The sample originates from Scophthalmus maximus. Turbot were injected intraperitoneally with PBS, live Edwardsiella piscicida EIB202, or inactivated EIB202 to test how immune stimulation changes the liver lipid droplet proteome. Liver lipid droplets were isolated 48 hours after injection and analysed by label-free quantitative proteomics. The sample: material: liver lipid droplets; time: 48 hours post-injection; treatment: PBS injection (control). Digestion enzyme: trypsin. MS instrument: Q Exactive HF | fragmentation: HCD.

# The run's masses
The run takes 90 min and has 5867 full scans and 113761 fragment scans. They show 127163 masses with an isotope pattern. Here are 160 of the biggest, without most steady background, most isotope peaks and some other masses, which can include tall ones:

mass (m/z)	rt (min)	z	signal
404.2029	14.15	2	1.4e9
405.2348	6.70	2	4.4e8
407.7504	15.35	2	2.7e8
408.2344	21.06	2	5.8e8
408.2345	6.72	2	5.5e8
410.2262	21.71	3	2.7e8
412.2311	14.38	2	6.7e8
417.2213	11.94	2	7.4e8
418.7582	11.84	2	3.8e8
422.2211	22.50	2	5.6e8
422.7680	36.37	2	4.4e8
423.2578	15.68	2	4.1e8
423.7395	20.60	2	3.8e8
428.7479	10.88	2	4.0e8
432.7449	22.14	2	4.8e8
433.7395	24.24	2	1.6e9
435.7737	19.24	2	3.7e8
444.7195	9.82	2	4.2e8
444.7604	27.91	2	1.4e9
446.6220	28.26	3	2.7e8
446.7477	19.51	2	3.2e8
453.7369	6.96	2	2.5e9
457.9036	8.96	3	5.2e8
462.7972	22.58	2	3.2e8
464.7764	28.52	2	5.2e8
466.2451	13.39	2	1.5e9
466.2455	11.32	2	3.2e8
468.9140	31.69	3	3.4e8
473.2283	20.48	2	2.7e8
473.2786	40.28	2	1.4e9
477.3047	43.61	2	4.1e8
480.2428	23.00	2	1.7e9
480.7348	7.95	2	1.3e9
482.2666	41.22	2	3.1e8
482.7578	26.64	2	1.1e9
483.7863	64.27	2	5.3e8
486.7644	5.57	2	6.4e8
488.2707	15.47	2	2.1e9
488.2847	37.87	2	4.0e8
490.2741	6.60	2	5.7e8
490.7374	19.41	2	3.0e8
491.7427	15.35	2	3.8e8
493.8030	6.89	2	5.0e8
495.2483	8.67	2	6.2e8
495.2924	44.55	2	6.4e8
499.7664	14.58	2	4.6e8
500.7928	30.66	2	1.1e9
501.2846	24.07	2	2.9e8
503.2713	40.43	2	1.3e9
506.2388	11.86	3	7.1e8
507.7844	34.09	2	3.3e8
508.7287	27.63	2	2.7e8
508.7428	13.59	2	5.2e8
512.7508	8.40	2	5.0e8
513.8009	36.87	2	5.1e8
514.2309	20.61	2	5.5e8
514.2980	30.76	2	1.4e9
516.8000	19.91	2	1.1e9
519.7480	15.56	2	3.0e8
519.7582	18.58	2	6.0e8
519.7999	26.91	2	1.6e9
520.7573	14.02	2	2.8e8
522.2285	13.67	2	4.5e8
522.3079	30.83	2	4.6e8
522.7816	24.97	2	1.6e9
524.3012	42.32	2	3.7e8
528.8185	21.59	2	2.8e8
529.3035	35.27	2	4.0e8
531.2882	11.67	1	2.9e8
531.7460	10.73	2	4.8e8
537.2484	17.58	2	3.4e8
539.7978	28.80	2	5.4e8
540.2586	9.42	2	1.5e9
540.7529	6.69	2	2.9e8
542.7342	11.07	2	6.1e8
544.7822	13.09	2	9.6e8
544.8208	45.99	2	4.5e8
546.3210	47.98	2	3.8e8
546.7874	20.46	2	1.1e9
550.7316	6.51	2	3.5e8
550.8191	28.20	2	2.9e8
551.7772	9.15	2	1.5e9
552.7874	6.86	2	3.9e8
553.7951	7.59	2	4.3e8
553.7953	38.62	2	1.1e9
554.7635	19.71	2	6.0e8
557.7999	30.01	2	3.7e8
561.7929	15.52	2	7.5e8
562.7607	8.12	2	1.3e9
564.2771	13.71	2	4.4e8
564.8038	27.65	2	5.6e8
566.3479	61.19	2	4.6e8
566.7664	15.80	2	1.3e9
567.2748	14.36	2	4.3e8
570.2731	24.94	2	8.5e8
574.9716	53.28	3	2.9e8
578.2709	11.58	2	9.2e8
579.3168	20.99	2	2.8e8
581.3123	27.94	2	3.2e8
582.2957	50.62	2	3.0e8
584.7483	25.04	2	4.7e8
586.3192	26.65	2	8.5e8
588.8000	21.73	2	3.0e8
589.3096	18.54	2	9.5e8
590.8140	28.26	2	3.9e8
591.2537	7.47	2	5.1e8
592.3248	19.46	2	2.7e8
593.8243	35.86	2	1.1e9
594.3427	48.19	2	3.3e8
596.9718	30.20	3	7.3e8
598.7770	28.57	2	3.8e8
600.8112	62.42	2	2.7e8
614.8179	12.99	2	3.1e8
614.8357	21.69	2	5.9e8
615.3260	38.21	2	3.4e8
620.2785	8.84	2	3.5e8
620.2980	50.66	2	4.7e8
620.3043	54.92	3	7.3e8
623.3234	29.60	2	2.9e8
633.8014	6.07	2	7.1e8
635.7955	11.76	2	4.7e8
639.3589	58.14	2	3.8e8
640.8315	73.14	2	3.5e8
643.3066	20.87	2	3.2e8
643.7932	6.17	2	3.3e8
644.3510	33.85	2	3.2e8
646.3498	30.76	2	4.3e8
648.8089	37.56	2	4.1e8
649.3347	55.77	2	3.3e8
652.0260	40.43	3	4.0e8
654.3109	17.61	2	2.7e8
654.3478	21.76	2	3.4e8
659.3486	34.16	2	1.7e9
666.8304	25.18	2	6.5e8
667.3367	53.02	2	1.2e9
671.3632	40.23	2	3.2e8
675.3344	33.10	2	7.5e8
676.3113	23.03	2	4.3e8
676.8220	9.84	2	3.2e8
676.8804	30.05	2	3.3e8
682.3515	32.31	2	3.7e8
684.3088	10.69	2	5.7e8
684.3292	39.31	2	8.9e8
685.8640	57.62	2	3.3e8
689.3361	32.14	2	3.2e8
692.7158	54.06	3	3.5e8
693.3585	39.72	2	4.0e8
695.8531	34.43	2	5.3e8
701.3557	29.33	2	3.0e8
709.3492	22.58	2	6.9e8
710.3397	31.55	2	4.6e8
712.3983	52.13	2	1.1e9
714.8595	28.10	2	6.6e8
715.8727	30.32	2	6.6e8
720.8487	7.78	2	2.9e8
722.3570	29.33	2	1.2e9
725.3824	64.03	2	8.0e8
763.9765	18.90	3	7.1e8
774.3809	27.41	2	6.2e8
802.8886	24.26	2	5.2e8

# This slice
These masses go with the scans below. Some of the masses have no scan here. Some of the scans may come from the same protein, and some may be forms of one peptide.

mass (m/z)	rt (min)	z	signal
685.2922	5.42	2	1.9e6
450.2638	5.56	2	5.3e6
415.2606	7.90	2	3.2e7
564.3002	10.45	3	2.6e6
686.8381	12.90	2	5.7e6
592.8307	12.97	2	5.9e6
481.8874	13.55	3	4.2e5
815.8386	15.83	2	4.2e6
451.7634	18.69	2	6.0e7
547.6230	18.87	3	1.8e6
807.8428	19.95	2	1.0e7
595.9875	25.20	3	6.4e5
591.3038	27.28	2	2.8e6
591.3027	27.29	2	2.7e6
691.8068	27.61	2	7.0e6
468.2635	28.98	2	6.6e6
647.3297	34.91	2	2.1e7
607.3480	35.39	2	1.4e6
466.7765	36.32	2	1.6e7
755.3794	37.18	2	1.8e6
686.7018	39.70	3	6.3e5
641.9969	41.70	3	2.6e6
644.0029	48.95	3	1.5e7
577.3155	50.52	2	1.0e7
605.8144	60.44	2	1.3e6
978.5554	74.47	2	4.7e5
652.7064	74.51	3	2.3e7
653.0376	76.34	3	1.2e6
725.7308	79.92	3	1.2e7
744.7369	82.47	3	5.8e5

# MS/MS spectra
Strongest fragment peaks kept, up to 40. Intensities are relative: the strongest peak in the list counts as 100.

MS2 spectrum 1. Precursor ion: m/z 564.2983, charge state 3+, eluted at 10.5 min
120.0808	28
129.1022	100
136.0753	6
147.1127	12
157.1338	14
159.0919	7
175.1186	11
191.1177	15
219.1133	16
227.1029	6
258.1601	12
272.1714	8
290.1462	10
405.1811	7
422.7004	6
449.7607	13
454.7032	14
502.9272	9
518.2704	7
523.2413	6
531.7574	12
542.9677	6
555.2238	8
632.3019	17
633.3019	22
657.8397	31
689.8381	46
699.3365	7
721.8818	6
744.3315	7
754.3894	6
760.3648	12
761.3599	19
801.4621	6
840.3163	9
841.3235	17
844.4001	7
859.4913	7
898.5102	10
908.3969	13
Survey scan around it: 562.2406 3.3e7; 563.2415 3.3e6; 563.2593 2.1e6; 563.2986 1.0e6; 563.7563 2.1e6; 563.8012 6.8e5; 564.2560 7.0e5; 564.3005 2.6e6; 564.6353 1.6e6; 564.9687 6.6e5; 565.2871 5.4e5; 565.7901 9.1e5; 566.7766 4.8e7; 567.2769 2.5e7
Peaks accounted for: 147.1127 is y1, 689.8381 is y12 2+, 502.9272 is y13 3+, 129.1022 is y1-H2O, 633.3019 is y6-CH4SO, 632.3019 is y11-H2O 2+, 657.8397 is y12-CH4SO 2+, 157.1338 is a2, 542.9677 is p-CH4SO 3+
Call: ALKPEVDKLNM[Oxidation]M[Oxidation]AAK (60%); else anything else (40%)

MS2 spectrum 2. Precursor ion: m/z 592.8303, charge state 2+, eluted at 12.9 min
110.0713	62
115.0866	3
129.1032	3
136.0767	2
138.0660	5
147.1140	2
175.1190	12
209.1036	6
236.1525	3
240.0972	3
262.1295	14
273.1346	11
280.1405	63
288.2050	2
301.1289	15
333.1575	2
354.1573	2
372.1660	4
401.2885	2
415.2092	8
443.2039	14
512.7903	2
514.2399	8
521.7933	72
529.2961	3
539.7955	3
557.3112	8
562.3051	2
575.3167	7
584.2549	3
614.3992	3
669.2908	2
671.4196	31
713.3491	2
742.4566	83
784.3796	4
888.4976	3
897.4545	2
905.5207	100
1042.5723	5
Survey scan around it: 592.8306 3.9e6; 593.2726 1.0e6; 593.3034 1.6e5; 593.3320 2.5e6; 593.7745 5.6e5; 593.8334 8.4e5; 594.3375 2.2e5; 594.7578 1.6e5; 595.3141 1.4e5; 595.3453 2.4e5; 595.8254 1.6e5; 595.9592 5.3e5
Peaks accounted for: 175.1190 is y1, 288.2050 is y2, 401.2885 is y3, 614.3992 is y5, 671.4196 is y6, 742.4566 is y7, 905.5207 is y8, 1042.5723 is y9, 521.7933 is y9 2+, 557.3112 is y10 2+, 280.1405 is b3, 443.2039 is b4, 514.2399 is b5, 784.3796 is b8, 897.4545 is b9, 888.4976 is y8-NH3, 262.1295 is b3-H2O, 115.0866 is a2, 415.2092 is a4, 209.1036 is int AH, 273.1346 is int HY-CO, 301.1289 is int HY, 372.1660 is int AHY, 110.0713 is imm. H, 136.0767 is imm. Y
Call: AAHYAGNVIIR (99%)

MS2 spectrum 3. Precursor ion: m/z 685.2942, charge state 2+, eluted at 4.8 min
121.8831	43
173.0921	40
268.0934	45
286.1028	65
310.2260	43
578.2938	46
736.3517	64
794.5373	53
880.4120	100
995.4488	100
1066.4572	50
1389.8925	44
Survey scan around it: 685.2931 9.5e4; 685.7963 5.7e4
Peaks accounted for: 578.2938 is y5, 736.3517 is y7, 880.4120 is y9, 995.4488 is y10, 1066.4572 is y11, 286.1028 is b3-H2O, 173.0921 is int TA
Call: DSTADGSSASQSTR (90%)

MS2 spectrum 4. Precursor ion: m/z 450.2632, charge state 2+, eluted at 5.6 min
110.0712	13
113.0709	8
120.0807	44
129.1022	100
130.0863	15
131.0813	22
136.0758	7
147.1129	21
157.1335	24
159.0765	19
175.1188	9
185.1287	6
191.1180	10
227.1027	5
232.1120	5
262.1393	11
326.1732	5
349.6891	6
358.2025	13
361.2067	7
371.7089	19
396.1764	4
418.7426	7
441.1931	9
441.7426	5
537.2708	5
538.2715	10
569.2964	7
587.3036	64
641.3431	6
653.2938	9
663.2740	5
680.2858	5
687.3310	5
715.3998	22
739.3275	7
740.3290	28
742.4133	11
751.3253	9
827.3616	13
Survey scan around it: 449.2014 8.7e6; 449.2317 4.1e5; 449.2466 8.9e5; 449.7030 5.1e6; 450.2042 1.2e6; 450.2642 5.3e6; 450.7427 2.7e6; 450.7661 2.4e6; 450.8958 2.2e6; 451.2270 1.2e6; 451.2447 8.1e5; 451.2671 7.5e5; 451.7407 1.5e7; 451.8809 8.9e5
Peaks accounted for: 147.1129 is y1, 262.1393 is y2, 361.2067 is y3, 587.3036 is y5, 715.3998 is y6, 358.2025 is y6 2+, 185.1287 is b2, 129.1022 is y1-H2O, 130.0863 is y1-NH3, 569.2964 is y5-H2O, 349.6891 is y6-NH3 2+, 157.1335 is a2, 326.1732 is int PEV
Call: ALKPEVDK (98%)

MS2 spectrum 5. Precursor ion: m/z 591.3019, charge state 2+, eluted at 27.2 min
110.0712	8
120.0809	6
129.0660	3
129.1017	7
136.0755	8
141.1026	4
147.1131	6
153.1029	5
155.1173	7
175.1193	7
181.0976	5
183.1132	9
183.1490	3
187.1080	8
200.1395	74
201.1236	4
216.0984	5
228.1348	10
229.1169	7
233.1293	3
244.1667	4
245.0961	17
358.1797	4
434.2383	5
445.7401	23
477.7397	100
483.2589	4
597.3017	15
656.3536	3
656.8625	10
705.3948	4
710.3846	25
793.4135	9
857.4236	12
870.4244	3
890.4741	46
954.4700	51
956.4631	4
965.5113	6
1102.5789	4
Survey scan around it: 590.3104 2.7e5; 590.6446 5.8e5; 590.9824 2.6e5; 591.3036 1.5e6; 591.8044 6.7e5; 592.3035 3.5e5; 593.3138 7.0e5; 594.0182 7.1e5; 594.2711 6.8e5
Peaks accounted for: 175.1193 is y1, 434.2383 is y4, 597.3017 is y5, 710.3846 is y6, 857.4236 is y7, 954.4700 is y8, 477.7397 is y8 2+, 228.1348 is b2, 890.4741 is y8-CH4SO, 445.7401 is y8-CH4SO 2+, 200.1395 is a2, 245.0961 is int PM[Oxidation], 358.1797 is int IPM[Oxidation], 136.0755 is imm. Y
Call: NIPM[Oxidation]LYTASR (99%)

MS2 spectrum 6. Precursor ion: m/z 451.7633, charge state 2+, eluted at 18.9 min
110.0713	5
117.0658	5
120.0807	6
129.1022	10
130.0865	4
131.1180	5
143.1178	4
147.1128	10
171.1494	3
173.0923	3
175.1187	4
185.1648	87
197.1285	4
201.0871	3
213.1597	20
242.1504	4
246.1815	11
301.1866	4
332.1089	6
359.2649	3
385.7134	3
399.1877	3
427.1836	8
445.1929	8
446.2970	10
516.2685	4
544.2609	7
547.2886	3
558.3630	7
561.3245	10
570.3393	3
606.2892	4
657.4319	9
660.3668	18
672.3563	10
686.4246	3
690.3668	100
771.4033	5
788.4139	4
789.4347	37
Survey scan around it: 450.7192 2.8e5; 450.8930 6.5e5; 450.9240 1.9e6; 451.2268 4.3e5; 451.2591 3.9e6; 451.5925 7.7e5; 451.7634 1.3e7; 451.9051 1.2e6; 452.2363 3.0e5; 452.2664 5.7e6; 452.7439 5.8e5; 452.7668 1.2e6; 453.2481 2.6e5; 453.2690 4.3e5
Peaks accounted for: 147.1128 is y1, 246.1815 is y2, 359.2649 is y3, 446.2970 is y4, 561.3245 is y5, 690.3668 is y6, 789.4347 is y7, 213.1597 is b2, 544.2609 is b5, 129.1022 is y1-H2O, 130.0865 is y1-NH3, 672.3563 is y6-H2O, 185.1648 is a2, 516.2685 is a5, 332.1089 is int EDS, 445.1929 is int EDSL
Call: LVEDSLVK (99%)

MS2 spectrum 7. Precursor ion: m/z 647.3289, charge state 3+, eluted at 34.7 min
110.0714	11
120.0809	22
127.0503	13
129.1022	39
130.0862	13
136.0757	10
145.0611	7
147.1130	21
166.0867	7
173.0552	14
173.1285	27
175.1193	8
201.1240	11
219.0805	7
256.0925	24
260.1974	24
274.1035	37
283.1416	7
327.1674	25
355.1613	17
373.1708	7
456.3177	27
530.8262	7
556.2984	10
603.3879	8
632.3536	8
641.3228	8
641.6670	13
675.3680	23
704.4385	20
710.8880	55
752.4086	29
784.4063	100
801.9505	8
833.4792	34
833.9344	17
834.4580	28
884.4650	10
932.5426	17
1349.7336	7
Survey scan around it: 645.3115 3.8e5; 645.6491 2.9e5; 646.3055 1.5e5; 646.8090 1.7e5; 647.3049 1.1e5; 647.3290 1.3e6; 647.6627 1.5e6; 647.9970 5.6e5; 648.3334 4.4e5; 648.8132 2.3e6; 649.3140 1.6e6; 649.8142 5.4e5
Peaks accounted for: 147.1130 is y1, 260.1974 is y2, 456.3177 is y4, 603.3879 is y5, 704.4385 is y6, 833.4792 is y7, 932.5426 is y8, 530.8262 is y9 2+, 1349.7336 is y12, 675.3680 is y12 2+, 710.8880 is y13 2+, 784.4063 is y14 2+, 833.9344 is y15 2+, 556.2984 is y15 3+, 884.4650 is y16 2+, 173.0552 is b2, 274.1035 is b3, 373.1708 is b4, 129.1022 is y1-H2O, 130.0862 is y1-NH3, 752.4086 is y14-CH4SO 2+, 256.0925 is b3-H2O, 355.1613 is b4-H2O, 145.0611 is a2, 641.3228 is p-H2O 3+, 173.1285 is int TV-CO, 201.1240 is int TV, 219.0805 is int M[Oxidation]A, 120.0809 is imm. F
Call: GDTVM[Oxidation]ASSDKVETFPVLK (99%)

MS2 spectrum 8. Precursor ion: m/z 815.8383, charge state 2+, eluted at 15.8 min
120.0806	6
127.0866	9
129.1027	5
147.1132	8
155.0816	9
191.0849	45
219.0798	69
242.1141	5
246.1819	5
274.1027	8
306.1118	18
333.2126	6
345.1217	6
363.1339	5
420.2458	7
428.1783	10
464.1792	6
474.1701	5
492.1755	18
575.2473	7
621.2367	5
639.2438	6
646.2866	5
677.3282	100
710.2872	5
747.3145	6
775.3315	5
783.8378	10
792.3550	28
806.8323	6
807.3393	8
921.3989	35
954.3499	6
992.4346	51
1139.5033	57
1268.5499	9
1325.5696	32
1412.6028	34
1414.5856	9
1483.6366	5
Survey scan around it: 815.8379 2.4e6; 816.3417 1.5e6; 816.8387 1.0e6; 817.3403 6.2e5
Peaks accounted for: 147.1132 is y1, 246.1819 is y2, 333.2126 is y3, 420.2458 is y4, 677.3282 is y6, 792.3550 is y7, 921.3989 is y8, 992.4346 is y9, 1139.5033 is y10, 1268.5499 is y11, 1325.5696 is y12, 1412.6028 is y13, 1483.6366 is y14, 219.0798 is b2, 306.1118 is b3, 363.1339 is b4, 492.1755 is b5, 639.2438 is b6, 710.2872 is b7, 954.3499 is b9, 129.1027 is y1-H2O, 775.3315 is y7-NH3, 155.0816 is b2-CH4SO, 242.1141 is b3-CH4SO, 345.1217 is b4-H2O, 428.1783 is b5-CH4SO, 474.1701 is b5-H2O, 575.2473 is b6-CH4SO, 621.2367 is b6-H2O, 646.2866 is b7-CH4SO, 191.0849 is a2, 464.1792 is a5, 783.8378 is p-CH4SO 2+, 806.8323 is p-H2O 2+, 274.1027 is int SGE, 120.0806 is imm. F, 807.3393 is p-H2O 2+ iso1
Call: M[Oxidation]ASGEFAEDPC[Carbamidomethyl]SSVK (99%)

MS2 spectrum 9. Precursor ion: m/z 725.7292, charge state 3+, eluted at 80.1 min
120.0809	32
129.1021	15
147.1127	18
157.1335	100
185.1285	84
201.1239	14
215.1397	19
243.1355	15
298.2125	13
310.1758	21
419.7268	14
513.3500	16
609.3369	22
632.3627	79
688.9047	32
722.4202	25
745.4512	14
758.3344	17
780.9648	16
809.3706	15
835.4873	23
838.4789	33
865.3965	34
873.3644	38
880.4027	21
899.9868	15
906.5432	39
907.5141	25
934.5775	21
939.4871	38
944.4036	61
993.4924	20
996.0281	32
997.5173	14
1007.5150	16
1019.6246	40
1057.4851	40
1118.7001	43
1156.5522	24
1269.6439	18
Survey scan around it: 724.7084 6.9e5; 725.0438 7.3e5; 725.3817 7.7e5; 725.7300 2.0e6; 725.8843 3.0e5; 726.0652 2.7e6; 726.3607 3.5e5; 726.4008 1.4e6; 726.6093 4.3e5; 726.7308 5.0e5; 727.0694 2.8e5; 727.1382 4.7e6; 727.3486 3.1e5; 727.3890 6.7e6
Peaks accounted for: 147.1127 is y1, 310.1758 is y2, 758.3344 is y6, 873.3644 is y7, 944.4036 is y8, 1057.4851 is y9, 1156.5522 is y10, 1269.6439 is y11, 939.4871 is y17 2+, 996.0281 is y18 2+, 185.1285 is b2, 298.2125 is b3, 906.5432 is b9, 1019.6246 is b10, 1118.7001 is b11, 129.1021 is y1-H2O, 809.3706 is y7-CH4SO, 880.4027 is y8-CH4SO, 993.4924 is y9-CH4SO, 157.1335 is a2, 201.1239 is int LS
Call: ALLSAVTHLLVLADM[Oxidation]SDVYK (99%)

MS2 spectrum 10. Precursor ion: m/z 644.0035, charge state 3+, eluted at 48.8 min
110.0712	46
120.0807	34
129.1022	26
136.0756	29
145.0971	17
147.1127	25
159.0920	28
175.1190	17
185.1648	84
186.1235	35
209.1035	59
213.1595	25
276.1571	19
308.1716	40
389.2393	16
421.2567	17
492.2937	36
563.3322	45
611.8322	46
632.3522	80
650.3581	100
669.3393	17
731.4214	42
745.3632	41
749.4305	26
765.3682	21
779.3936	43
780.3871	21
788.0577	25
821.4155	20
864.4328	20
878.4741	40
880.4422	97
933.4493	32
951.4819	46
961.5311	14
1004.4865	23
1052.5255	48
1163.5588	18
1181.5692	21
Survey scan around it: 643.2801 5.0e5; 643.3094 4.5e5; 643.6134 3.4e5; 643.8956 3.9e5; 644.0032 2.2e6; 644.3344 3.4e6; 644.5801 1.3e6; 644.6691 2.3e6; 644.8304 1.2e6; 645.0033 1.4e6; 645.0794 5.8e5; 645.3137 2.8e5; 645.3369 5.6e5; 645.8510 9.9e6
Peaks accounted for: 147.1127 is y1, 276.1571 is y2, 389.2393 is y3, 779.3936 is y6, 880.4422 is y7, 951.4819 is y8, 1052.5255 is y9, 1181.5692 is y10, 209.1035 is b2, 308.1716 is b3, 421.2567 is b4, 492.2937 is b5, 563.3322 is b6, 650.3581 is b7, 749.4305 is b8, 878.4741 is b9, 129.1022 is y1-H2O, 1163.5588 is y10-H2O, 632.3522 is b7-H2O, 731.4214 is b8-H2O, 185.1648 is int VL-CO, 213.1595 is int VL, 110.0712 is imm. H, 120.0807 is imm. F
Call: AHVLAASVETATENFLEK (98%)

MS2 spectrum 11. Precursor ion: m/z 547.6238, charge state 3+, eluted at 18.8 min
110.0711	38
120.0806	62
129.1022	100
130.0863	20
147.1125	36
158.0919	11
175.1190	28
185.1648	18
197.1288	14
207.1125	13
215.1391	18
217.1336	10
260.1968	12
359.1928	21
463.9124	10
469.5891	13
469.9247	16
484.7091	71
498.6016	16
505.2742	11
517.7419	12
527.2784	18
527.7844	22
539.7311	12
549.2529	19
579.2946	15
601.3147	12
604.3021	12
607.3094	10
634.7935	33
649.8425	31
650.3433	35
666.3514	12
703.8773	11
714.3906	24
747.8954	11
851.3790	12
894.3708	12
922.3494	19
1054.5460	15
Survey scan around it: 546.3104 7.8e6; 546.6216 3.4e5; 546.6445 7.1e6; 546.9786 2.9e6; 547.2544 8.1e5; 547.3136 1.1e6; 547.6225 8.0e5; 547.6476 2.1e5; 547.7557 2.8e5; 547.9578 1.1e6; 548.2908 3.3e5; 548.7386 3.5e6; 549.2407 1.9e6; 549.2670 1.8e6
Peaks accounted for: 147.1125 is y1, 260.1968 is y2, 505.2742 is y8 2+, 703.8773 is y11 2+, 469.5891 is y11 3+, 498.6016 is y12 3+, 634.7935 is b10 2+, 129.1022 is y1-H2O, 130.0863 is y1-NH3, 207.1125 is a2, 110.0711 is imm. H, 120.0806 is imm. F, 469.9247 is y11 3+ iso1
Call: FSHIFHQENQIIK (90%)

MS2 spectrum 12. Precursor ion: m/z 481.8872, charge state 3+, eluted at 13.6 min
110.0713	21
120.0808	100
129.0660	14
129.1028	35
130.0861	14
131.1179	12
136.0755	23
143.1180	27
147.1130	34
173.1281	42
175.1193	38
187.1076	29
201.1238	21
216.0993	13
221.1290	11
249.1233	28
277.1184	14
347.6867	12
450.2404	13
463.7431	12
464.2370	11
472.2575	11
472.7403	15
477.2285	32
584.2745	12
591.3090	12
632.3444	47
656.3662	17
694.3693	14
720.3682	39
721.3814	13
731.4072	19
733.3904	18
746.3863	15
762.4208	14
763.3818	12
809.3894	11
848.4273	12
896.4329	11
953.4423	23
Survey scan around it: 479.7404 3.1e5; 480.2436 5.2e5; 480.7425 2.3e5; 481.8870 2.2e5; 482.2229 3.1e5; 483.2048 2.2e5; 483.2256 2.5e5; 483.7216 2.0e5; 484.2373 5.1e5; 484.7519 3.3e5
Peaks accounted for: 175.1193 is y1, 694.3693 is y6, 347.6867 is y6 2+, 809.3894 is y7, 896.4329 is y8, 953.4423 is y9, 477.2285 is y9 2+, 584.2745 is y11 2+, 277.1184 is b2, 249.1233 is a2, 110.0713 is imm. H, 120.0808 is imm. F
Call: FEDVGSDGPDHIR (99%)

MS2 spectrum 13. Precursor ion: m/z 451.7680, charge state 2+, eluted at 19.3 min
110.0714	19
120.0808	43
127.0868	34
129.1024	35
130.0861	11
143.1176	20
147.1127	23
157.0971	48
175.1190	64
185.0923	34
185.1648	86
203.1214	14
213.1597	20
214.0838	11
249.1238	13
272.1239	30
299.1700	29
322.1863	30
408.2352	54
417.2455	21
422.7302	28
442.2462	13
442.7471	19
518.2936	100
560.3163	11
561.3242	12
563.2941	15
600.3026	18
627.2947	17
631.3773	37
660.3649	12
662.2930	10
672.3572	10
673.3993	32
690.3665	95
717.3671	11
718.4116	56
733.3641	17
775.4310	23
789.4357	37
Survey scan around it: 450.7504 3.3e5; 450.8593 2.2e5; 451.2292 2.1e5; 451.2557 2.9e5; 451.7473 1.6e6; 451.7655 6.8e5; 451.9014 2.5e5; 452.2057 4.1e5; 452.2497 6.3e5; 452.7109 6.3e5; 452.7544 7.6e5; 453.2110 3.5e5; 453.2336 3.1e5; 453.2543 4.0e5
The same precursor as scan 6 and at about the same time. Shared peaks include that scan's b2, y1, y5, y6 and y7.
Peaks accounted for: 147.1127 is y1, 561.3242 is y5, 690.3665 is y6, 789.4357 is y7, 213.1597 is b2, 129.1024 is y1-H2O, 130.0861 is y1-NH3, 672.3572 is y6-H2O, 185.1648 is a2
Call: LVEDSLVK (90%)

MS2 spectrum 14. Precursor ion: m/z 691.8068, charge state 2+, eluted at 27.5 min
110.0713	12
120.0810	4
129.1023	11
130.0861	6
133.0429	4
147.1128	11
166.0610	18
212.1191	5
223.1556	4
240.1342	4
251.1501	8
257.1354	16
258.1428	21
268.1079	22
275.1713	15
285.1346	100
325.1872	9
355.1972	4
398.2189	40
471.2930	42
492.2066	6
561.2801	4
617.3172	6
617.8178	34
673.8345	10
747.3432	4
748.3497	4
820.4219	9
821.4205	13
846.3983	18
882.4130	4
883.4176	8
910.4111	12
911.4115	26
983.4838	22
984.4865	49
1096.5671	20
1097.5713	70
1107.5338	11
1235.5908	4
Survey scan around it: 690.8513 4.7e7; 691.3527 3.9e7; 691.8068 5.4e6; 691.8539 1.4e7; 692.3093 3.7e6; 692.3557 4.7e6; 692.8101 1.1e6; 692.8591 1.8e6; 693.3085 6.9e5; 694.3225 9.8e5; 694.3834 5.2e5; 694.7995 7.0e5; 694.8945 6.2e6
Peaks accounted for: 492.2066 is y4, 846.3983 is y7, 120.0810 is imm. F, 133.0429 is imm. C(cam)
Call: AGC[Carbamidomethyl]TFPEKPDFN (60%); else anything else (40%)
Likely interfering peptide: FHLYEGYPVQK, charge 2, m/z 690.85; its peaks: 147.1128 is y1, 275.1713 is y2, 285.1346 is b2, 398.2189 is b3, 471.2930 is y4, 561.2801 is b4, 747.3432 is b6, 820.4219 is y7, 910.4111 is b7, 983.4838 is y8, 1096.5671 is y9

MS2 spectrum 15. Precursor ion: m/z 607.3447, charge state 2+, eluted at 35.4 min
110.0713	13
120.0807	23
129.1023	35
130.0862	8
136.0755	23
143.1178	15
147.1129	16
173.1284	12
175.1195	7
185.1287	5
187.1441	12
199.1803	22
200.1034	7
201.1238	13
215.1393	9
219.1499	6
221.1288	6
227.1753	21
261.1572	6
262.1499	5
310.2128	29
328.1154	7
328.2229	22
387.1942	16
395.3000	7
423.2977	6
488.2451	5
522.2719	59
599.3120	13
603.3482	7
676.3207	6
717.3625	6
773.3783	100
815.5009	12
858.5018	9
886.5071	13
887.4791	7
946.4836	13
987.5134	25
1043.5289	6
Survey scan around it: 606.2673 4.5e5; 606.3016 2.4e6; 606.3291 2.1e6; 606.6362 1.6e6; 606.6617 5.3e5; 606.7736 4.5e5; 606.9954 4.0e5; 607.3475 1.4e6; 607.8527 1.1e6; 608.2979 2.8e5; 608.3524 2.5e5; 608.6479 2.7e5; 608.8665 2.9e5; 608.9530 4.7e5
Peaks accounted for: 175.1195 is y1, 262.1499 is y2, 488.2451 is y4, 676.3207 is y6, 773.3783 is y7, 387.1942 is y7 2+, 987.5134 is y9, 227.1753 is b2, 328.2229 is b3, 310.2128 is b3-H2O, 423.2977 is b4-H2O, 199.1803 is a2, 187.1441 is int LT-CO, 215.1393 is int LT
Call: LLTLPSTPESR (99%)

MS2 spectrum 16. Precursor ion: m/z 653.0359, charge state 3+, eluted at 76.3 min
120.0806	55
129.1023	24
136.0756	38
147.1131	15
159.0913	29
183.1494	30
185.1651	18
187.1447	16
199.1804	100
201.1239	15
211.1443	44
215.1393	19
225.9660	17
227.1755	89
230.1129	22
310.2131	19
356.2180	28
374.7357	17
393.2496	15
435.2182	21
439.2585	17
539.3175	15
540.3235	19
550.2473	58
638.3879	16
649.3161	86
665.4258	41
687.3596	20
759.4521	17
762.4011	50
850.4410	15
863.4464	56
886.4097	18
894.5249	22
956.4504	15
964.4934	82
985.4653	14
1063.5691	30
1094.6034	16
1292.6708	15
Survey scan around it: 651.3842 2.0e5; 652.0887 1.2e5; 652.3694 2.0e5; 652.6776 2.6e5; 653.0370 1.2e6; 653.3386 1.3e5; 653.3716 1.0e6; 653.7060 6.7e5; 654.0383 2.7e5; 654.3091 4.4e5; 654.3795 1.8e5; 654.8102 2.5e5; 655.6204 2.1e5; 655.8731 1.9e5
Peaks accounted for: 147.1131 is y1, 435.2182 is y4, 550.2473 is y5, 649.3161 is y6, 762.4011 is y7, 863.4464 is y8, 964.4934 is y9, 1063.5691 is y10, 1292.6708 is y12, 227.1755 is b2, 356.2180 is b3, 665.4258 is b6, 894.5249 is b8, 129.1023 is y1-H2O, 199.1804 is a2, 183.1494 is int PL-CO, 187.1447 is int TL-CO, 201.1239 is int VT, 211.1443 is int PL, 215.1393 is int TL, 230.1129 is int TQ, 310.2131 is int PLV, 439.2585 is int EPLV, 539.3175 is int PLVTQ, 638.3879 is int PLVTQV
Call: LLEPLVTQVTTLVN[Deamidated]SSNK (95%)

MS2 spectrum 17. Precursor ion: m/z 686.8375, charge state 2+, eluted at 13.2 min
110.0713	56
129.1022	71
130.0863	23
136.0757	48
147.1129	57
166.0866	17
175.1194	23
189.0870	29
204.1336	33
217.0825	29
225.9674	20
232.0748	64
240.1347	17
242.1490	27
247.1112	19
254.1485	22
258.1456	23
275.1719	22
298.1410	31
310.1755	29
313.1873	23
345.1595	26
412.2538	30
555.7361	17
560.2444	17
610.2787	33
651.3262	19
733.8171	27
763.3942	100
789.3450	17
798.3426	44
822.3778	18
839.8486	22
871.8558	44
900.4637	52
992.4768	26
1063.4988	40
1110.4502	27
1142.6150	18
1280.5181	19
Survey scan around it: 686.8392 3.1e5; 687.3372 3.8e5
Peaks accounted for: 147.1129 is y1, 310.1755 is y2, 763.3942 is y7, 900.4637 is y8, 651.3262 is y11 2+, 232.0748 is b2, 345.1595 is b3, 610.2787 is b5, 992.4768 is b9, 1063.4988 is b10, 129.1022 is y1-H2O, 130.0863 is y1-NH3, 242.1490 is int LQ, 110.0713 is imm. H, 136.0757 is imm. Y
Call: AC[Carbamidomethyl]LQHPDVAAYK (99%)

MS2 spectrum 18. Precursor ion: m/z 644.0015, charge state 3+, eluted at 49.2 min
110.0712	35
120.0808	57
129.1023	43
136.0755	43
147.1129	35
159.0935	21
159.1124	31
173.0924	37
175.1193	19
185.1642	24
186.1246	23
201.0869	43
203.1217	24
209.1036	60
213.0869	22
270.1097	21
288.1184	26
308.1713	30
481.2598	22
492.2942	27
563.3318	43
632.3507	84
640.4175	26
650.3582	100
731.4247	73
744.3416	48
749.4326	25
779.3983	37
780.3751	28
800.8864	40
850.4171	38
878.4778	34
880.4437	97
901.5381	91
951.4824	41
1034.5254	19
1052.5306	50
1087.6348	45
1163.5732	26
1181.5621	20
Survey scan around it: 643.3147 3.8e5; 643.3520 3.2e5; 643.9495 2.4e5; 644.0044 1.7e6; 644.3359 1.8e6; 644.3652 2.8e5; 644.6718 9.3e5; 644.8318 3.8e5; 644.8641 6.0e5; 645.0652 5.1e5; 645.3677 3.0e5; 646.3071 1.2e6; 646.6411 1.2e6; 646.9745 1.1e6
The same precursor as scan 10 and at about the same time. The peaks in common include scan 10's b8, b9, y1, y6, y7, y8, y9 and y10.
Peaks accounted for: 147.1129 is y1, 779.3983 is y6, 880.4437 is y7, 951.4824 is y8, 1052.5306 is y9, 1181.5621 is y10, 209.1036 is b2, 308.1713 is b3, 492.2942 is b5, 563.3318 is b6, 650.3582 is b7, 749.4326 is b8, 878.4778 is b9, 129.1023 is y1-H2O, 1034.5254 is y9-H2O, 1163.5732 is y10-H2O, 632.3507 is b7-H2O, 731.4247 is b8-H2O, 481.2598 is b10-H2O 2+, 173.0924 is int TA, 110.0712 is imm. H, 120.0808 is imm. F
Call: AHVLAASVETATENFLEK (99%)

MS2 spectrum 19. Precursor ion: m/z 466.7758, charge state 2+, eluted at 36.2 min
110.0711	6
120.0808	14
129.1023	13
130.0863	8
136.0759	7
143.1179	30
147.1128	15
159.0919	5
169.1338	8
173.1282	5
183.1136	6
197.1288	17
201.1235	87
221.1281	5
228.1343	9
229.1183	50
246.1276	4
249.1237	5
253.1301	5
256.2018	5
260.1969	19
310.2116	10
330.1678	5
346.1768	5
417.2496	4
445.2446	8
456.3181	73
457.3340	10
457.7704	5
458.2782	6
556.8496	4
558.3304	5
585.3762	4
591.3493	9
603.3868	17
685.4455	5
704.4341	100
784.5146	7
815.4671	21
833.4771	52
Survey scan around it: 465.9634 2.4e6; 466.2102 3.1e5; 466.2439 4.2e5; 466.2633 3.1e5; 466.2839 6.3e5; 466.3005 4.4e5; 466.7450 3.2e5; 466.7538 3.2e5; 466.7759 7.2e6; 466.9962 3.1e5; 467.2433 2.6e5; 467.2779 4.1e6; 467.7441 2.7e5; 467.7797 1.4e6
Compared with scan 7, the neutral mass is about 1007.43 Da lighter. Shared peaks include that scan's y1, y2, y4, y5, y6 and y7.
Peaks accounted for: 147.1128 is y1, 260.1969 is y2, 456.3181 is y4, 603.3868 is y5, 704.4341 is y6, 833.4771 is y7, 229.1183 is b2, 330.1678 is b3, 129.1023 is y1-H2O, 130.0863 is y1-NH3, 815.4671 is y7-H2O, 201.1235 is a2, 457.7704 is p-H2O 2+, 169.1338 is int PV-CO, 197.1288 is int PV, 221.1281 is int TF-CO, 249.1237 is int TF, 310.2116 is int PVL, 346.1768 is int TFP, 445.2446 is int TFPV, 120.0808 is imm. F
Call: VETFPVLK (99%)

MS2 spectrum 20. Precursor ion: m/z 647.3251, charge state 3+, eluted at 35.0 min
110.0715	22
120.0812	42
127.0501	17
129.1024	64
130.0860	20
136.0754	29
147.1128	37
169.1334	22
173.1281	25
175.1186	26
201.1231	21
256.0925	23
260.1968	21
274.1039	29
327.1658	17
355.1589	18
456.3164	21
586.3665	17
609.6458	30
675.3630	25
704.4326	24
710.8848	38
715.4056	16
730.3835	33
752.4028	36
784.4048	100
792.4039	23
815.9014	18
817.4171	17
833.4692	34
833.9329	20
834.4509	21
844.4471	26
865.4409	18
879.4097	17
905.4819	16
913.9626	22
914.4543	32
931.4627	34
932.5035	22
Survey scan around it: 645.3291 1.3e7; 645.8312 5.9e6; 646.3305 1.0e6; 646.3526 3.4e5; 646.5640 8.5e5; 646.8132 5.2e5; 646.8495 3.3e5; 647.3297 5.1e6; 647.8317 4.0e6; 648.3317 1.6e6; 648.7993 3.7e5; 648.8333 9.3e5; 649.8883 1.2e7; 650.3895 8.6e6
The same precursor as scan 7 and at about the same time. Recurring here: that scan's y2, y4, y6, y7, y12 2+, y13 2+, y14 2+ and y15 2+.
Peaks accounted for: 147.1128 is y1, 260.1968 is y2, 456.3164 is y4, 704.4326 is y6, 833.4692 is y7, 675.3630 is y12 2+, 710.8848 is y13 2+, 784.4048 is y14 2+, 833.9329 is y15 2+, 274.1039 is b3, 129.1024 is y1-H2O, 130.0860 is y1-NH3, 586.3665 is y5-NH3, 752.4028 is y14-CH4SO 2+, 256.0925 is b3-H2O, 355.1589 is b4-H2O, 173.1281 is int TV-CO, 201.1231 is int TV, 120.0812 is imm. F
Call: GDTVM[Oxidation]ASSDKVETFPVLK (99%)

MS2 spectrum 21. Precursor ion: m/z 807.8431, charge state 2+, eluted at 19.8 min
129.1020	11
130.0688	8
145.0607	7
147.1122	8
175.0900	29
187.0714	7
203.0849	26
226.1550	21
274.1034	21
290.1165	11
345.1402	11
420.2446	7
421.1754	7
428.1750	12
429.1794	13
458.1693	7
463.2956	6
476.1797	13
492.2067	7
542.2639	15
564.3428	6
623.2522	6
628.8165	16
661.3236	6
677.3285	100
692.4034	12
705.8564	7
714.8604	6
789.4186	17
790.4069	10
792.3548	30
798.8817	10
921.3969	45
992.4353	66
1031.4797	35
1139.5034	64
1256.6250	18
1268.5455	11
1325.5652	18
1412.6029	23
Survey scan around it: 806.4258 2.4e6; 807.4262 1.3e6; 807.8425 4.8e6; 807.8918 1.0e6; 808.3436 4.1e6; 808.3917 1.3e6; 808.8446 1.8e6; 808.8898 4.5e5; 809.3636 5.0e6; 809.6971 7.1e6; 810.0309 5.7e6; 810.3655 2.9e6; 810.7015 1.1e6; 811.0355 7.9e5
Relative to scan 8, this peptide measures about 15.99 Da lighter. Recurring here: scan 8's y6, y7, y8, y9, y10, y11, y12 and y13. Shifted by that mass: scan 8's b2 to 203.0849, b3 to 290.1165, b5 to 476.1797, b6 to 623.2522.
Peaks accounted for: 147.1122 is y1, 420.2446 is y4, 677.3285 is y6, 792.3548 is y7, 921.3969 is y8, 992.4353 is y9, 1139.5034 is y10, 1268.5455 is y11, 1325.5652 is y12, 1412.6029 is y13, 203.0849 is b2, 290.1165 is b3, 476.1797 is b5, 623.2522 is b6, 129.1020 is y1-H2O, 458.1693 is b5-H2O, 175.0900 is a2, 145.0607 is int SG, 187.0714 is int GE, 274.1034 is int SGE, 345.1402 is int ASGE
Call: MASGEFAEDPC[Carbamidomethyl]SSVK (99%)

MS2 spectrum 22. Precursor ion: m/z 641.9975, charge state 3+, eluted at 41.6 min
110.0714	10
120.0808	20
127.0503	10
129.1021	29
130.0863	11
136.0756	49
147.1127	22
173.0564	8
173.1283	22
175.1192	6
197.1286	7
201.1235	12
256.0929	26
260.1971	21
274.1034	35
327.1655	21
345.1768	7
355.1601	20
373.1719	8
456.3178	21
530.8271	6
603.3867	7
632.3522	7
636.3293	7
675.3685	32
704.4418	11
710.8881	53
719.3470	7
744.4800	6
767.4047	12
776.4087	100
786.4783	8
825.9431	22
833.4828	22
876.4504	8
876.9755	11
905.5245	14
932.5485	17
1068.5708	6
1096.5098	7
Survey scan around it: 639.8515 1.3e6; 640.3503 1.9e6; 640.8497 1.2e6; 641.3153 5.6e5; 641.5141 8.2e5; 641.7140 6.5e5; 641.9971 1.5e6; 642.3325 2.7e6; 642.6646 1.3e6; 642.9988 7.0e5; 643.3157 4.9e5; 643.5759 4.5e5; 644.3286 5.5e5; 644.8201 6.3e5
Relative to scan 20, the neutral mass is about 15.98 Da lighter. The peaks in common include scan 20's b3, y1, y2, y4, y7, y12 2+ and y13 2+. Shifted by that mass, divided by the ion's charge: that scan's y14 2+ to 776.4087, y15 2+ to 825.9431.
Peaks accounted for: 147.1127 is y1, 260.1971 is y2, 456.3178 is y4, 603.3867 is y5, 833.4828 is y7, 932.5485 is y8, 530.8271 is y9 2+, 675.3685 is y12 2+, 710.8881 is y13 2+, 776.4087 is y14 2+, 825.9431 is y15 2+, 173.0564 is b2, 274.1034 is b3, 373.1719 is b4, 129.1021 is y1-H2O, 130.0863 is y1-NH3, 767.4047 is y14-H2O 2+, 256.0929 is b3-H2O, 355.1601 is b4-H2O, 345.1768 is a4, 173.1283 is int TV-CO, 197.1286 is int PV, 201.1235 is int TV, 120.0808 is imm. F
Call: GDTVMASSDKVETFPVLK (99%)

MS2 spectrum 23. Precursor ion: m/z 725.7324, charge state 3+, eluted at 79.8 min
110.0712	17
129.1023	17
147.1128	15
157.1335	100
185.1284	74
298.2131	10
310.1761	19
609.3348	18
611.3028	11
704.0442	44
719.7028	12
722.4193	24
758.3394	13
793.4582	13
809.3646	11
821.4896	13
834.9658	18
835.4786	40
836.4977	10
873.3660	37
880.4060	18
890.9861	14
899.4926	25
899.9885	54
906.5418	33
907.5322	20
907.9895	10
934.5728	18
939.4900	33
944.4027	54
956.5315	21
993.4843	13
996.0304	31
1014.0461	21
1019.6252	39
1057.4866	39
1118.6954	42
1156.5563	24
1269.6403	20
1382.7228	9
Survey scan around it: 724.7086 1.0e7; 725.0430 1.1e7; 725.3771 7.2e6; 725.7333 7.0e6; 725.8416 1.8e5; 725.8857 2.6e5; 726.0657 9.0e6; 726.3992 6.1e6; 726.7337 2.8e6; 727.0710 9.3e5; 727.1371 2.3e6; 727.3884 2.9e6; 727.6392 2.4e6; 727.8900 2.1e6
Same precursor as scan 9 and at about the same time. The peaks in common include scan 9's y6, y7, y8, y9, y10, y11, y17 2+ and y18 2+.
Peaks accounted for: 147.1128 is y1, 310.1761 is y2, 611.3028 is y5, 758.3394 is y6, 873.3660 is y7, 944.4027 is y8, 1057.4866 is y9, 1156.5563 is y10, 1269.6403 is y11, 1382.7228 is y12, 939.4900 is y17 2+, 996.0304 is y18 2+, 185.1284 is b2, 298.2131 is b3, 793.4582 is b8, 906.5418 is b9, 1019.6252 is b10, 1118.6954 is b11, 129.1023 is y1-H2O, 809.3646 is y7-CH4SO, 880.4060 is y8-CH4SO, 993.4843 is y9-CH4SO, 157.1335 is a2, 110.0712 is imm. H
Call: ALLSAVTHLLVLADM[Oxidation]SDVYK (99%)

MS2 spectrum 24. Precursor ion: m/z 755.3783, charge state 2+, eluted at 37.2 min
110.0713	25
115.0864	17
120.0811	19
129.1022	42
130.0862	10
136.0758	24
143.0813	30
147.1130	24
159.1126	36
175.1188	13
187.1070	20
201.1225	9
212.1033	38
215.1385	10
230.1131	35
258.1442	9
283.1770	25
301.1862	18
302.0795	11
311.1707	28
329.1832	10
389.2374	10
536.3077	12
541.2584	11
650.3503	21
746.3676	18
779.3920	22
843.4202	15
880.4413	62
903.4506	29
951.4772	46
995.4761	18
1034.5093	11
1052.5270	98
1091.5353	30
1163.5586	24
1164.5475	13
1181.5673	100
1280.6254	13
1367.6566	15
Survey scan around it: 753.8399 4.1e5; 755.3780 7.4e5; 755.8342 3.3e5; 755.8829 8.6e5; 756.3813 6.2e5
Compared with scan 18, this peptide measures about 420.24 Da lighter. The peaks in common include scan 18's y1, y6, y7, y8, y9 and y10. Shifted by that mass: that scan's b7 to 230.1131 (b3 here), b8 to 329.1832 (b4 here).
Peaks accounted for: 147.1130 is y1, 389.2374 is y3, 536.3077 is y4, 650.3503 is y5, 779.3920 is y6, 880.4413 is y7, 951.4772 is y8, 1052.5270 is y9, 1181.5673 is y10, 1280.6254 is y11, 1367.6566 is y12, 143.0813 is b2, 230.1131 is b3, 329.1832 is b4, 129.1022 is y1-H2O, 130.0862 is y1-NH3, 258.1442 is y2-H2O, 1034.5093 is y9-H2O, 1163.5586 is y10-H2O, 1164.5475 is y10-NH3, 212.1033 is b3-H2O, 311.1707 is b4-H2O, 541.2584 is b6-H2O, 115.0864 is a2, 301.1862 is a4, 746.3676 is p-H2O 2+, 159.1126 is int SV-CO, 187.1070 is int SV, 120.0811 is imm. F
Call: AASVETATENFLEK (99%)

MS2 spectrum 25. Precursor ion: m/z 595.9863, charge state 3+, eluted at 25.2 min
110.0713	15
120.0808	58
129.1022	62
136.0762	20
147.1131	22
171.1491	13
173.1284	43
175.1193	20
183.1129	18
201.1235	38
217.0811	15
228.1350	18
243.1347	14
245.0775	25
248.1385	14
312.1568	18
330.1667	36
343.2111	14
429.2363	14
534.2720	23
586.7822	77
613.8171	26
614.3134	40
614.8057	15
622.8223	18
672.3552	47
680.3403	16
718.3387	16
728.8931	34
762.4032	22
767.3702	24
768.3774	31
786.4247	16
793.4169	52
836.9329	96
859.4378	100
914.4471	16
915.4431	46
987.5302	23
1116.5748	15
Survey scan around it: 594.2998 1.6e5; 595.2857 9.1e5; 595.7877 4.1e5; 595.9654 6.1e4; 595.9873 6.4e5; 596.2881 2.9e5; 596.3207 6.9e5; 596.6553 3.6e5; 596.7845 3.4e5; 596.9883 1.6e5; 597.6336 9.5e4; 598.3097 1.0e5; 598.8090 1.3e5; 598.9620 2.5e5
Peaks accounted for: 147.1131 is y1, 534.2720 is y4, 859.4378 is y7, 987.5302 is y8, 1116.5748 is y9, 622.8223 is y10 2+, 672.3552 is y11 2+, 728.8931 is y12 2+, 793.4169 is y13 2+, 836.9329 is y14 2+, 201.1235 is b2, 330.1667 is b3, 129.1022 is y1-H2O, 613.8171 is y10-H2O 2+, 614.3134 is y10-NH3 2+, 183.1129 is b2-H2O, 312.1568 is b3-H2O, 173.1284 is a2, 217.0811 is int SE, 228.1350 is int VQ, 243.1347 is int EL, 429.2363 is int SELV
Call: LSELVQEKPLDQC[Carbamidomethyl]VK (99%)

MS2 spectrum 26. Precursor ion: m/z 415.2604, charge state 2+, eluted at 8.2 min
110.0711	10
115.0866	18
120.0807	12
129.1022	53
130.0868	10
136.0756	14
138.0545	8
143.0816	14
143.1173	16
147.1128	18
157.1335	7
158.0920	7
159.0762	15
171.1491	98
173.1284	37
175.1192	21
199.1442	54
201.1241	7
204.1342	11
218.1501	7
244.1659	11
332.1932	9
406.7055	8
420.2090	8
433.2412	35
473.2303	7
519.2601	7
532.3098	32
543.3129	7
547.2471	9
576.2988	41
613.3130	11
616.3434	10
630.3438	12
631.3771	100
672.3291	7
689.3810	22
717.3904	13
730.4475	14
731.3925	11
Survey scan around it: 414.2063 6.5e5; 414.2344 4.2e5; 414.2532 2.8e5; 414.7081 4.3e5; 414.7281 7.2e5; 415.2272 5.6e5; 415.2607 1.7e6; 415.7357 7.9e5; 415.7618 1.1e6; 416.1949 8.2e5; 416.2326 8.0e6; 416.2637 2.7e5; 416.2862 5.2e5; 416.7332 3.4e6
Peaks accounted for: 147.1128 is y1, 204.1342 is y2, 332.1932 is y3, 433.2412 is y4, 532.3098 is y5, 631.3771 is y6, 730.4475 is y7, 199.1442 is b2, 129.1022 is y1-H2O, 130.0868 is y1-NH3, 171.1491 is a2, 173.1284 is int VT-CO, 201.1241 is int VT
Call: VVVVTQGK (99%)

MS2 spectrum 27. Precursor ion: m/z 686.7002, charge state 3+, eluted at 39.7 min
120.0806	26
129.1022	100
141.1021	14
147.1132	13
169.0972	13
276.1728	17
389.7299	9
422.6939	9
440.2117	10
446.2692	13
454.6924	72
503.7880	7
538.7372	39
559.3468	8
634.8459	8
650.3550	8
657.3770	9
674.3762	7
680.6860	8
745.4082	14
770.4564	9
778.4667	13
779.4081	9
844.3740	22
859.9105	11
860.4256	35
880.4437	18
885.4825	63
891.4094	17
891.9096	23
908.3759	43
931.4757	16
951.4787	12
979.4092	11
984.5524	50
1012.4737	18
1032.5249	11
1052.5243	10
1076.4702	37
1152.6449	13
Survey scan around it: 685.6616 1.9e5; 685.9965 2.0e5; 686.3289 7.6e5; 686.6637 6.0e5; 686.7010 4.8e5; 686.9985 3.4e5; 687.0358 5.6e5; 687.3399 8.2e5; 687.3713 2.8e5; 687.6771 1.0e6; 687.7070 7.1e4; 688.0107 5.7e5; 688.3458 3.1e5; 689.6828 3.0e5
Compared with scan 10, the neutral mass is about 128.09 Da heavier. Shared peaks include that scan's y1, y6, y7, y8 and y9. Moved by the same mass: scan 10's b7 to 778.4667 (b8 here).
Peaks accounted for: 147.1132 is y1, 650.3550 is y5, 779.4081 is y6, 880.4437 is y7, 951.4787 is y8, 1052.5243 is y9, 778.4667 is b8, 389.7299 is b8 2+, 503.7880 is b10 2+, 129.1022 is y1-H2O, 680.6860 is p-H2O 3+, 120.0806 is imm. F
Call: KAHVLAASVETATENFLEK (90%)
Likely interfering peptide: KGFIGPGIDVPAPDM[Oxidation]STGER, charge 3, m/z 687.34; its peaks: 657.3770 is b7, 770.4564 is b8, 885.4825 is b9, 908.3759 is y8, 984.5524 is b10, 1076.4702 is y10, 1152.6449 is b12

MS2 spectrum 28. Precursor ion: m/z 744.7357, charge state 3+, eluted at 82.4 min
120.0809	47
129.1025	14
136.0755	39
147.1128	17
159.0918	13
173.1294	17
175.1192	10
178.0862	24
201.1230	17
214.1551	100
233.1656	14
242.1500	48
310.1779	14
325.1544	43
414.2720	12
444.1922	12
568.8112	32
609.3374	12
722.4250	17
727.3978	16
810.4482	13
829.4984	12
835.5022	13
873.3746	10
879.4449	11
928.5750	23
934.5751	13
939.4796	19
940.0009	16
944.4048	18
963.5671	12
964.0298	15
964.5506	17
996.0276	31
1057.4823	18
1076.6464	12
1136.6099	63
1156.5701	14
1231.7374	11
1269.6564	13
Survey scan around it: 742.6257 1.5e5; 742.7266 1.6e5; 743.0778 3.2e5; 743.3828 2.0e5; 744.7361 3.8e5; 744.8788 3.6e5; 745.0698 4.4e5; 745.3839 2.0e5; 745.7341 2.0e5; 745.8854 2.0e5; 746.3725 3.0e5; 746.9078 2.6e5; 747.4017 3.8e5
Peaks accounted for: 147.1128 is y1, 310.1779 is y2, 873.3746 is y7, 944.4048 is y8, 1057.4823 is y9, 1156.5701 is y10, 1269.6564 is y11, 939.4796 is y17 2+, 996.0276 is y18 2+, 242.1500 is b2, 963.5671 is b9, 1076.6464 is b10, 129.1025 is y1-H2O, 964.0298 is y18-CH4SO 2+, 214.1551 is a2, 173.1294 is int LS-CO, 201.1230 is int LS, 136.0755 is imm. Y
Call: [Carbamidomethyl]-ALLSAVTHLLVLADM[Oxidation]SDVYK (35%); else anything else (65%)

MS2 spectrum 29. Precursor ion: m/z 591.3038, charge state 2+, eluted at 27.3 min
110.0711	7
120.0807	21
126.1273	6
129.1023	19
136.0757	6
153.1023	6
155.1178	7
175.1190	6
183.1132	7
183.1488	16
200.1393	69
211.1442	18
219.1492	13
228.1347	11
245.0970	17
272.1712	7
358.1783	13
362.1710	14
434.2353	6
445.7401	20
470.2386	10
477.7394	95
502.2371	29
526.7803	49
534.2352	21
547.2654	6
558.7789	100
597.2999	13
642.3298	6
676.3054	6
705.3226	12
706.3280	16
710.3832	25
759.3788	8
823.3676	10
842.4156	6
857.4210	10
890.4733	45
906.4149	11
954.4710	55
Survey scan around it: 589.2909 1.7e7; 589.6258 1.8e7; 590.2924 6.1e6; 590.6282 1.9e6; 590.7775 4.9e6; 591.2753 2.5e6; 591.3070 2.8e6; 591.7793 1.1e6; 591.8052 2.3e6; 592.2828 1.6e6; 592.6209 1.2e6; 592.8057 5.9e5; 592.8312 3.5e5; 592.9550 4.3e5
The same precursor as scan 5 and at about the same time. Recurring here: that scan's b2, y1, y4, y5, y6, y7, y8 and y8 2+.
Peaks accounted for: 175.1190 is y1, 434.2353 is y4, 597.2999 is y5, 710.3832 is y6, 857.4210 is y7, 954.4710 is y8, 477.7394 is y8 2+, 228.1347 is b2, 890.4733 is y8-CH4SO, 445.7401 is y8-CH4SO 2+, 200.1393 is a2, 358.1783 is int IPM[Oxidation], 136.0757 is imm. Y
Call: NIPM[Oxidation]LYTASR (99%)

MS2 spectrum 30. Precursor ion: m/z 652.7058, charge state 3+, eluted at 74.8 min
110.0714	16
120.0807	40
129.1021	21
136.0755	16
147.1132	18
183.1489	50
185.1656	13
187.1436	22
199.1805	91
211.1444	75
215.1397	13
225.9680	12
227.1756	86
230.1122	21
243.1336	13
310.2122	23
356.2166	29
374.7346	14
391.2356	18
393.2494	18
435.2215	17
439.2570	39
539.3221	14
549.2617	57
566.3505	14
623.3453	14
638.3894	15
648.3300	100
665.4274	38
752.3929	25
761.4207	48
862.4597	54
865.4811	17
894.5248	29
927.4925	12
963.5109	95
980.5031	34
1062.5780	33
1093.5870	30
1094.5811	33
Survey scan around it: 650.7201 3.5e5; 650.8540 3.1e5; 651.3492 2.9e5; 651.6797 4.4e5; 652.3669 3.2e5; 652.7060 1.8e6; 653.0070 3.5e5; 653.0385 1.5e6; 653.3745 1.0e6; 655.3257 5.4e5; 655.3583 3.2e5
Against scan 16, the neutral mass is about 0.99 Da lighter. Shared peaks include that scan's b2, b3, b6, b8, y1 and y4. Moved by the same mass: scan 16's y5 to 549.2617, y6 to 648.3300, y7 to 761.4207, y8 to 862.4597, y9 to 963.5109.
Peaks accounted for: 147.1132 is y1, 435.2215 is y4, 549.2617 is y5, 648.3300 is y6, 761.4207 is y7, 862.4597 is y8, 963.5109 is y9, 1062.5780 is y10, 865.4811 is y16 2+, 227.1756 is b2, 356.2166 is b3, 566.3505 is b5, 665.4274 is b6, 894.5248 is b8, 129.1021 is y1-H2O, 199.1805 is a2, 183.1489 is int PL-CO, 187.1436 is int TL-CO, 211.1444 is int PL, 215.1397 is int TL, 230.1122 is int TQ, 243.1336 is int LE, 310.2122 is int PLV, 439.2570 is int EPLV, 539.3221 is int PLVTQ, 638.3894 is int PLVTQV
Call: LLEPLVTQVTTLVNSSNK (99%)

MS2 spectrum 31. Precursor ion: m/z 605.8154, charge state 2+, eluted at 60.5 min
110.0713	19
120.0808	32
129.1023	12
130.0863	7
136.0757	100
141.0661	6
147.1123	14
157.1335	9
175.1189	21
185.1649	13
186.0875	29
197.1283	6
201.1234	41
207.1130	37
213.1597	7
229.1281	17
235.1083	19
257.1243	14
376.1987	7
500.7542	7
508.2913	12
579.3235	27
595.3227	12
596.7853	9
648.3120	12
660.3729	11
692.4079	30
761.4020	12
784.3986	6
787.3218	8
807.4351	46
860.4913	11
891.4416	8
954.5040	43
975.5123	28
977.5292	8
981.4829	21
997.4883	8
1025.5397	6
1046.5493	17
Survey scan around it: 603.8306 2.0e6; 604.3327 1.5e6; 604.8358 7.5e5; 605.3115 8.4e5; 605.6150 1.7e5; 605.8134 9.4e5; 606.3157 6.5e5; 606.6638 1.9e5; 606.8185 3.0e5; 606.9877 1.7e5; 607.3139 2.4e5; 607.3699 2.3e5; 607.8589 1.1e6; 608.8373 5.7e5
Peaks accounted for: none made
Call: unassigned

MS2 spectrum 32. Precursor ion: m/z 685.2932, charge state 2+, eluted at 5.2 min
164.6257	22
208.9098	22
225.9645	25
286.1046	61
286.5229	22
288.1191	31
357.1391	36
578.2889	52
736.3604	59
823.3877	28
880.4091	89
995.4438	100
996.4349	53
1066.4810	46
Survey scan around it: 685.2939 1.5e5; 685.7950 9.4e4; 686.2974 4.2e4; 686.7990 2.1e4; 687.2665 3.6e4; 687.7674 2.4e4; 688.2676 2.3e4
Same precursor as scan 3 and at about the same time. The peaks in common include scan 3's y5, y7, y9, y10 and y11.
Peaks accounted for: 578.2889 is y5, 736.3604 is y7, 823.3877 is y8, 880.4091 is y9, 995.4438 is y10, 1066.4810 is y11, 286.1046 is b3-H2O, 357.1391 is b4-H2O, 288.1191 is int TAD
Call: DSTADGSSASQSTR (90%)

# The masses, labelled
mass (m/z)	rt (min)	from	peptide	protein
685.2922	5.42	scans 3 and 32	DSTADGSSASQSTR	non-specific serine/threonine protein kinase (A0A8D3AE07)
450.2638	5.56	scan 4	ALKPEVDK	Catenin alpha-1 (A0A6A4T5F9)
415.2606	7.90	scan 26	VVVVTQGK	Adenosine kinase (A0A2U9CBY7)
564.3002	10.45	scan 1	ALKPEVDKLNM[Oxidation]M[Oxidation]AAK (uncertain)	Catenin alpha-1 (A0A6A4T5F9), if the peptide is right
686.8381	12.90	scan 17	AC[Carbamidomethyl]LQHPDVAAYK	Catenin alpha-1 (A0A6A4T5F9)
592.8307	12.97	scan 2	AAHYAGNVIIR	Adenosine kinase (A0A2U9CBY7)
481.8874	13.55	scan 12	FEDVGSDGPDHIR	non-specific serine/threonine protein kinase (A0A8D3AE07)
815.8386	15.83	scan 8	M[Oxidation]ASGEFAEDPC[Carbamidomethyl]SSVK	Catenin alpha-1 (A0A6A4T5F9)
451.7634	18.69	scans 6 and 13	LVEDSLVK	Catenin alpha-1 (A0A6A4T5F9)
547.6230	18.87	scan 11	FSHIFHQENQIIK	non-specific serine/threonine protein kinase (A0A8D3AE07)
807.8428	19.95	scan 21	MASGEFAEDPC[Carbamidomethyl]SSVK	Catenin alpha-1 (A0A6A4T5F9)
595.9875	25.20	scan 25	LSELVQEKPLDQC[Carbamidomethyl]VK	Adenosine kinase (A0A2U9CBY7)
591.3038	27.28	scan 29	NIPM[Oxidation]LYTASR	Catenin alpha-1 (A0A6A4T5F9)
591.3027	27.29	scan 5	NIPM[Oxidation]LYTASR	Catenin alpha-1 (A0A6A4T5F9)
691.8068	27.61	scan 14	AGC[Carbamidomethyl]TFPEKPDFN (uncertain)	Adenosine kinase (A0A2U9CBY7), if the peptide is right
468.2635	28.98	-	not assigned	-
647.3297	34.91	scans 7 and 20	GDTVM[Oxidation]ASSDKVETFPVLK	Adenosine kinase (A0A2U9CBY7)
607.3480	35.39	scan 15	LLTLPSTPESR	non-specific serine/threonine protein kinase (A0A8D3AE07)
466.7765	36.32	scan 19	VETFPVLK	Adenosine kinase (A0A2U9CBY7)
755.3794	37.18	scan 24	AASVETATENFLEK	Catenin alpha-1 (A0A6A4T5F9)
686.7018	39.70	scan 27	KAHVLAASVETATENFLEK	Catenin alpha-1 (A0A6A4T5F9)
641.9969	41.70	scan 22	GDTVMASSDKVETFPVLK	Adenosine kinase (A0A2U9CBY7)
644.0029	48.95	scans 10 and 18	AHVLAASVETATENFLEK	Catenin alpha-1 (A0A6A4T5F9)
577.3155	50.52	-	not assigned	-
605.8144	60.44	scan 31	not assigned	-
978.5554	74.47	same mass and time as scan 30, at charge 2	LLEPLVTQVTTLVNSSNK	Catenin alpha-1 (A0A6A4T5F9)
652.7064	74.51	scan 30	LLEPLVTQVTTLVNSSNK	Catenin alpha-1 (A0A6A4T5F9)
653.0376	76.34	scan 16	LLEPLVTQVTTLVN[Deamidated]SSNK	Catenin alpha-1 (A0A6A4T5F9)
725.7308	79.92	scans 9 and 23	ALLSAVTHLLVLADM[Oxidation]SDVYK	Catenin alpha-1 (A0A6A4T5F9)
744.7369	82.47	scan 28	[Carbamidomethyl]-ALLSAVTHLLVLADM[Oxidation]SDVYK (only a guess)	Catenin alpha-1 (A0A6A4T5F9), if the peptide is right

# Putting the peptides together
- Scans 2, 7, 19, 20, 22, 25 and 26: 5 peptides of Adenosine kinase (SMAX5B_018008, A0A2U9CBY7). These scans cover residues 261-286 and 307-332 of its 345 residues. Scan 14 may belong here too.
- Scans 3, 11, 12, 15 and 32: 4 peptides of non-specific serine/threonine protein kinase (LOC118283304, A0A8D3AE07). These scans cover residues 23-35, 304-314, 464-477 and 640-652 of its 692 residues.
- Scans 4, 5, 6, 8, 9, 10, 13, 16, 17, 18, 21, 23, 24, 27, 29 and 30: 10 peptides of Catenin alpha-1 (F2P81_007763, A0A6A4T5F9). These scans cover residues 64-81, 93-111, 142-156, 166-185, 192-199, 215-222 and 253-274 of its 943 residues. Scans 1 and 28 may belong here too.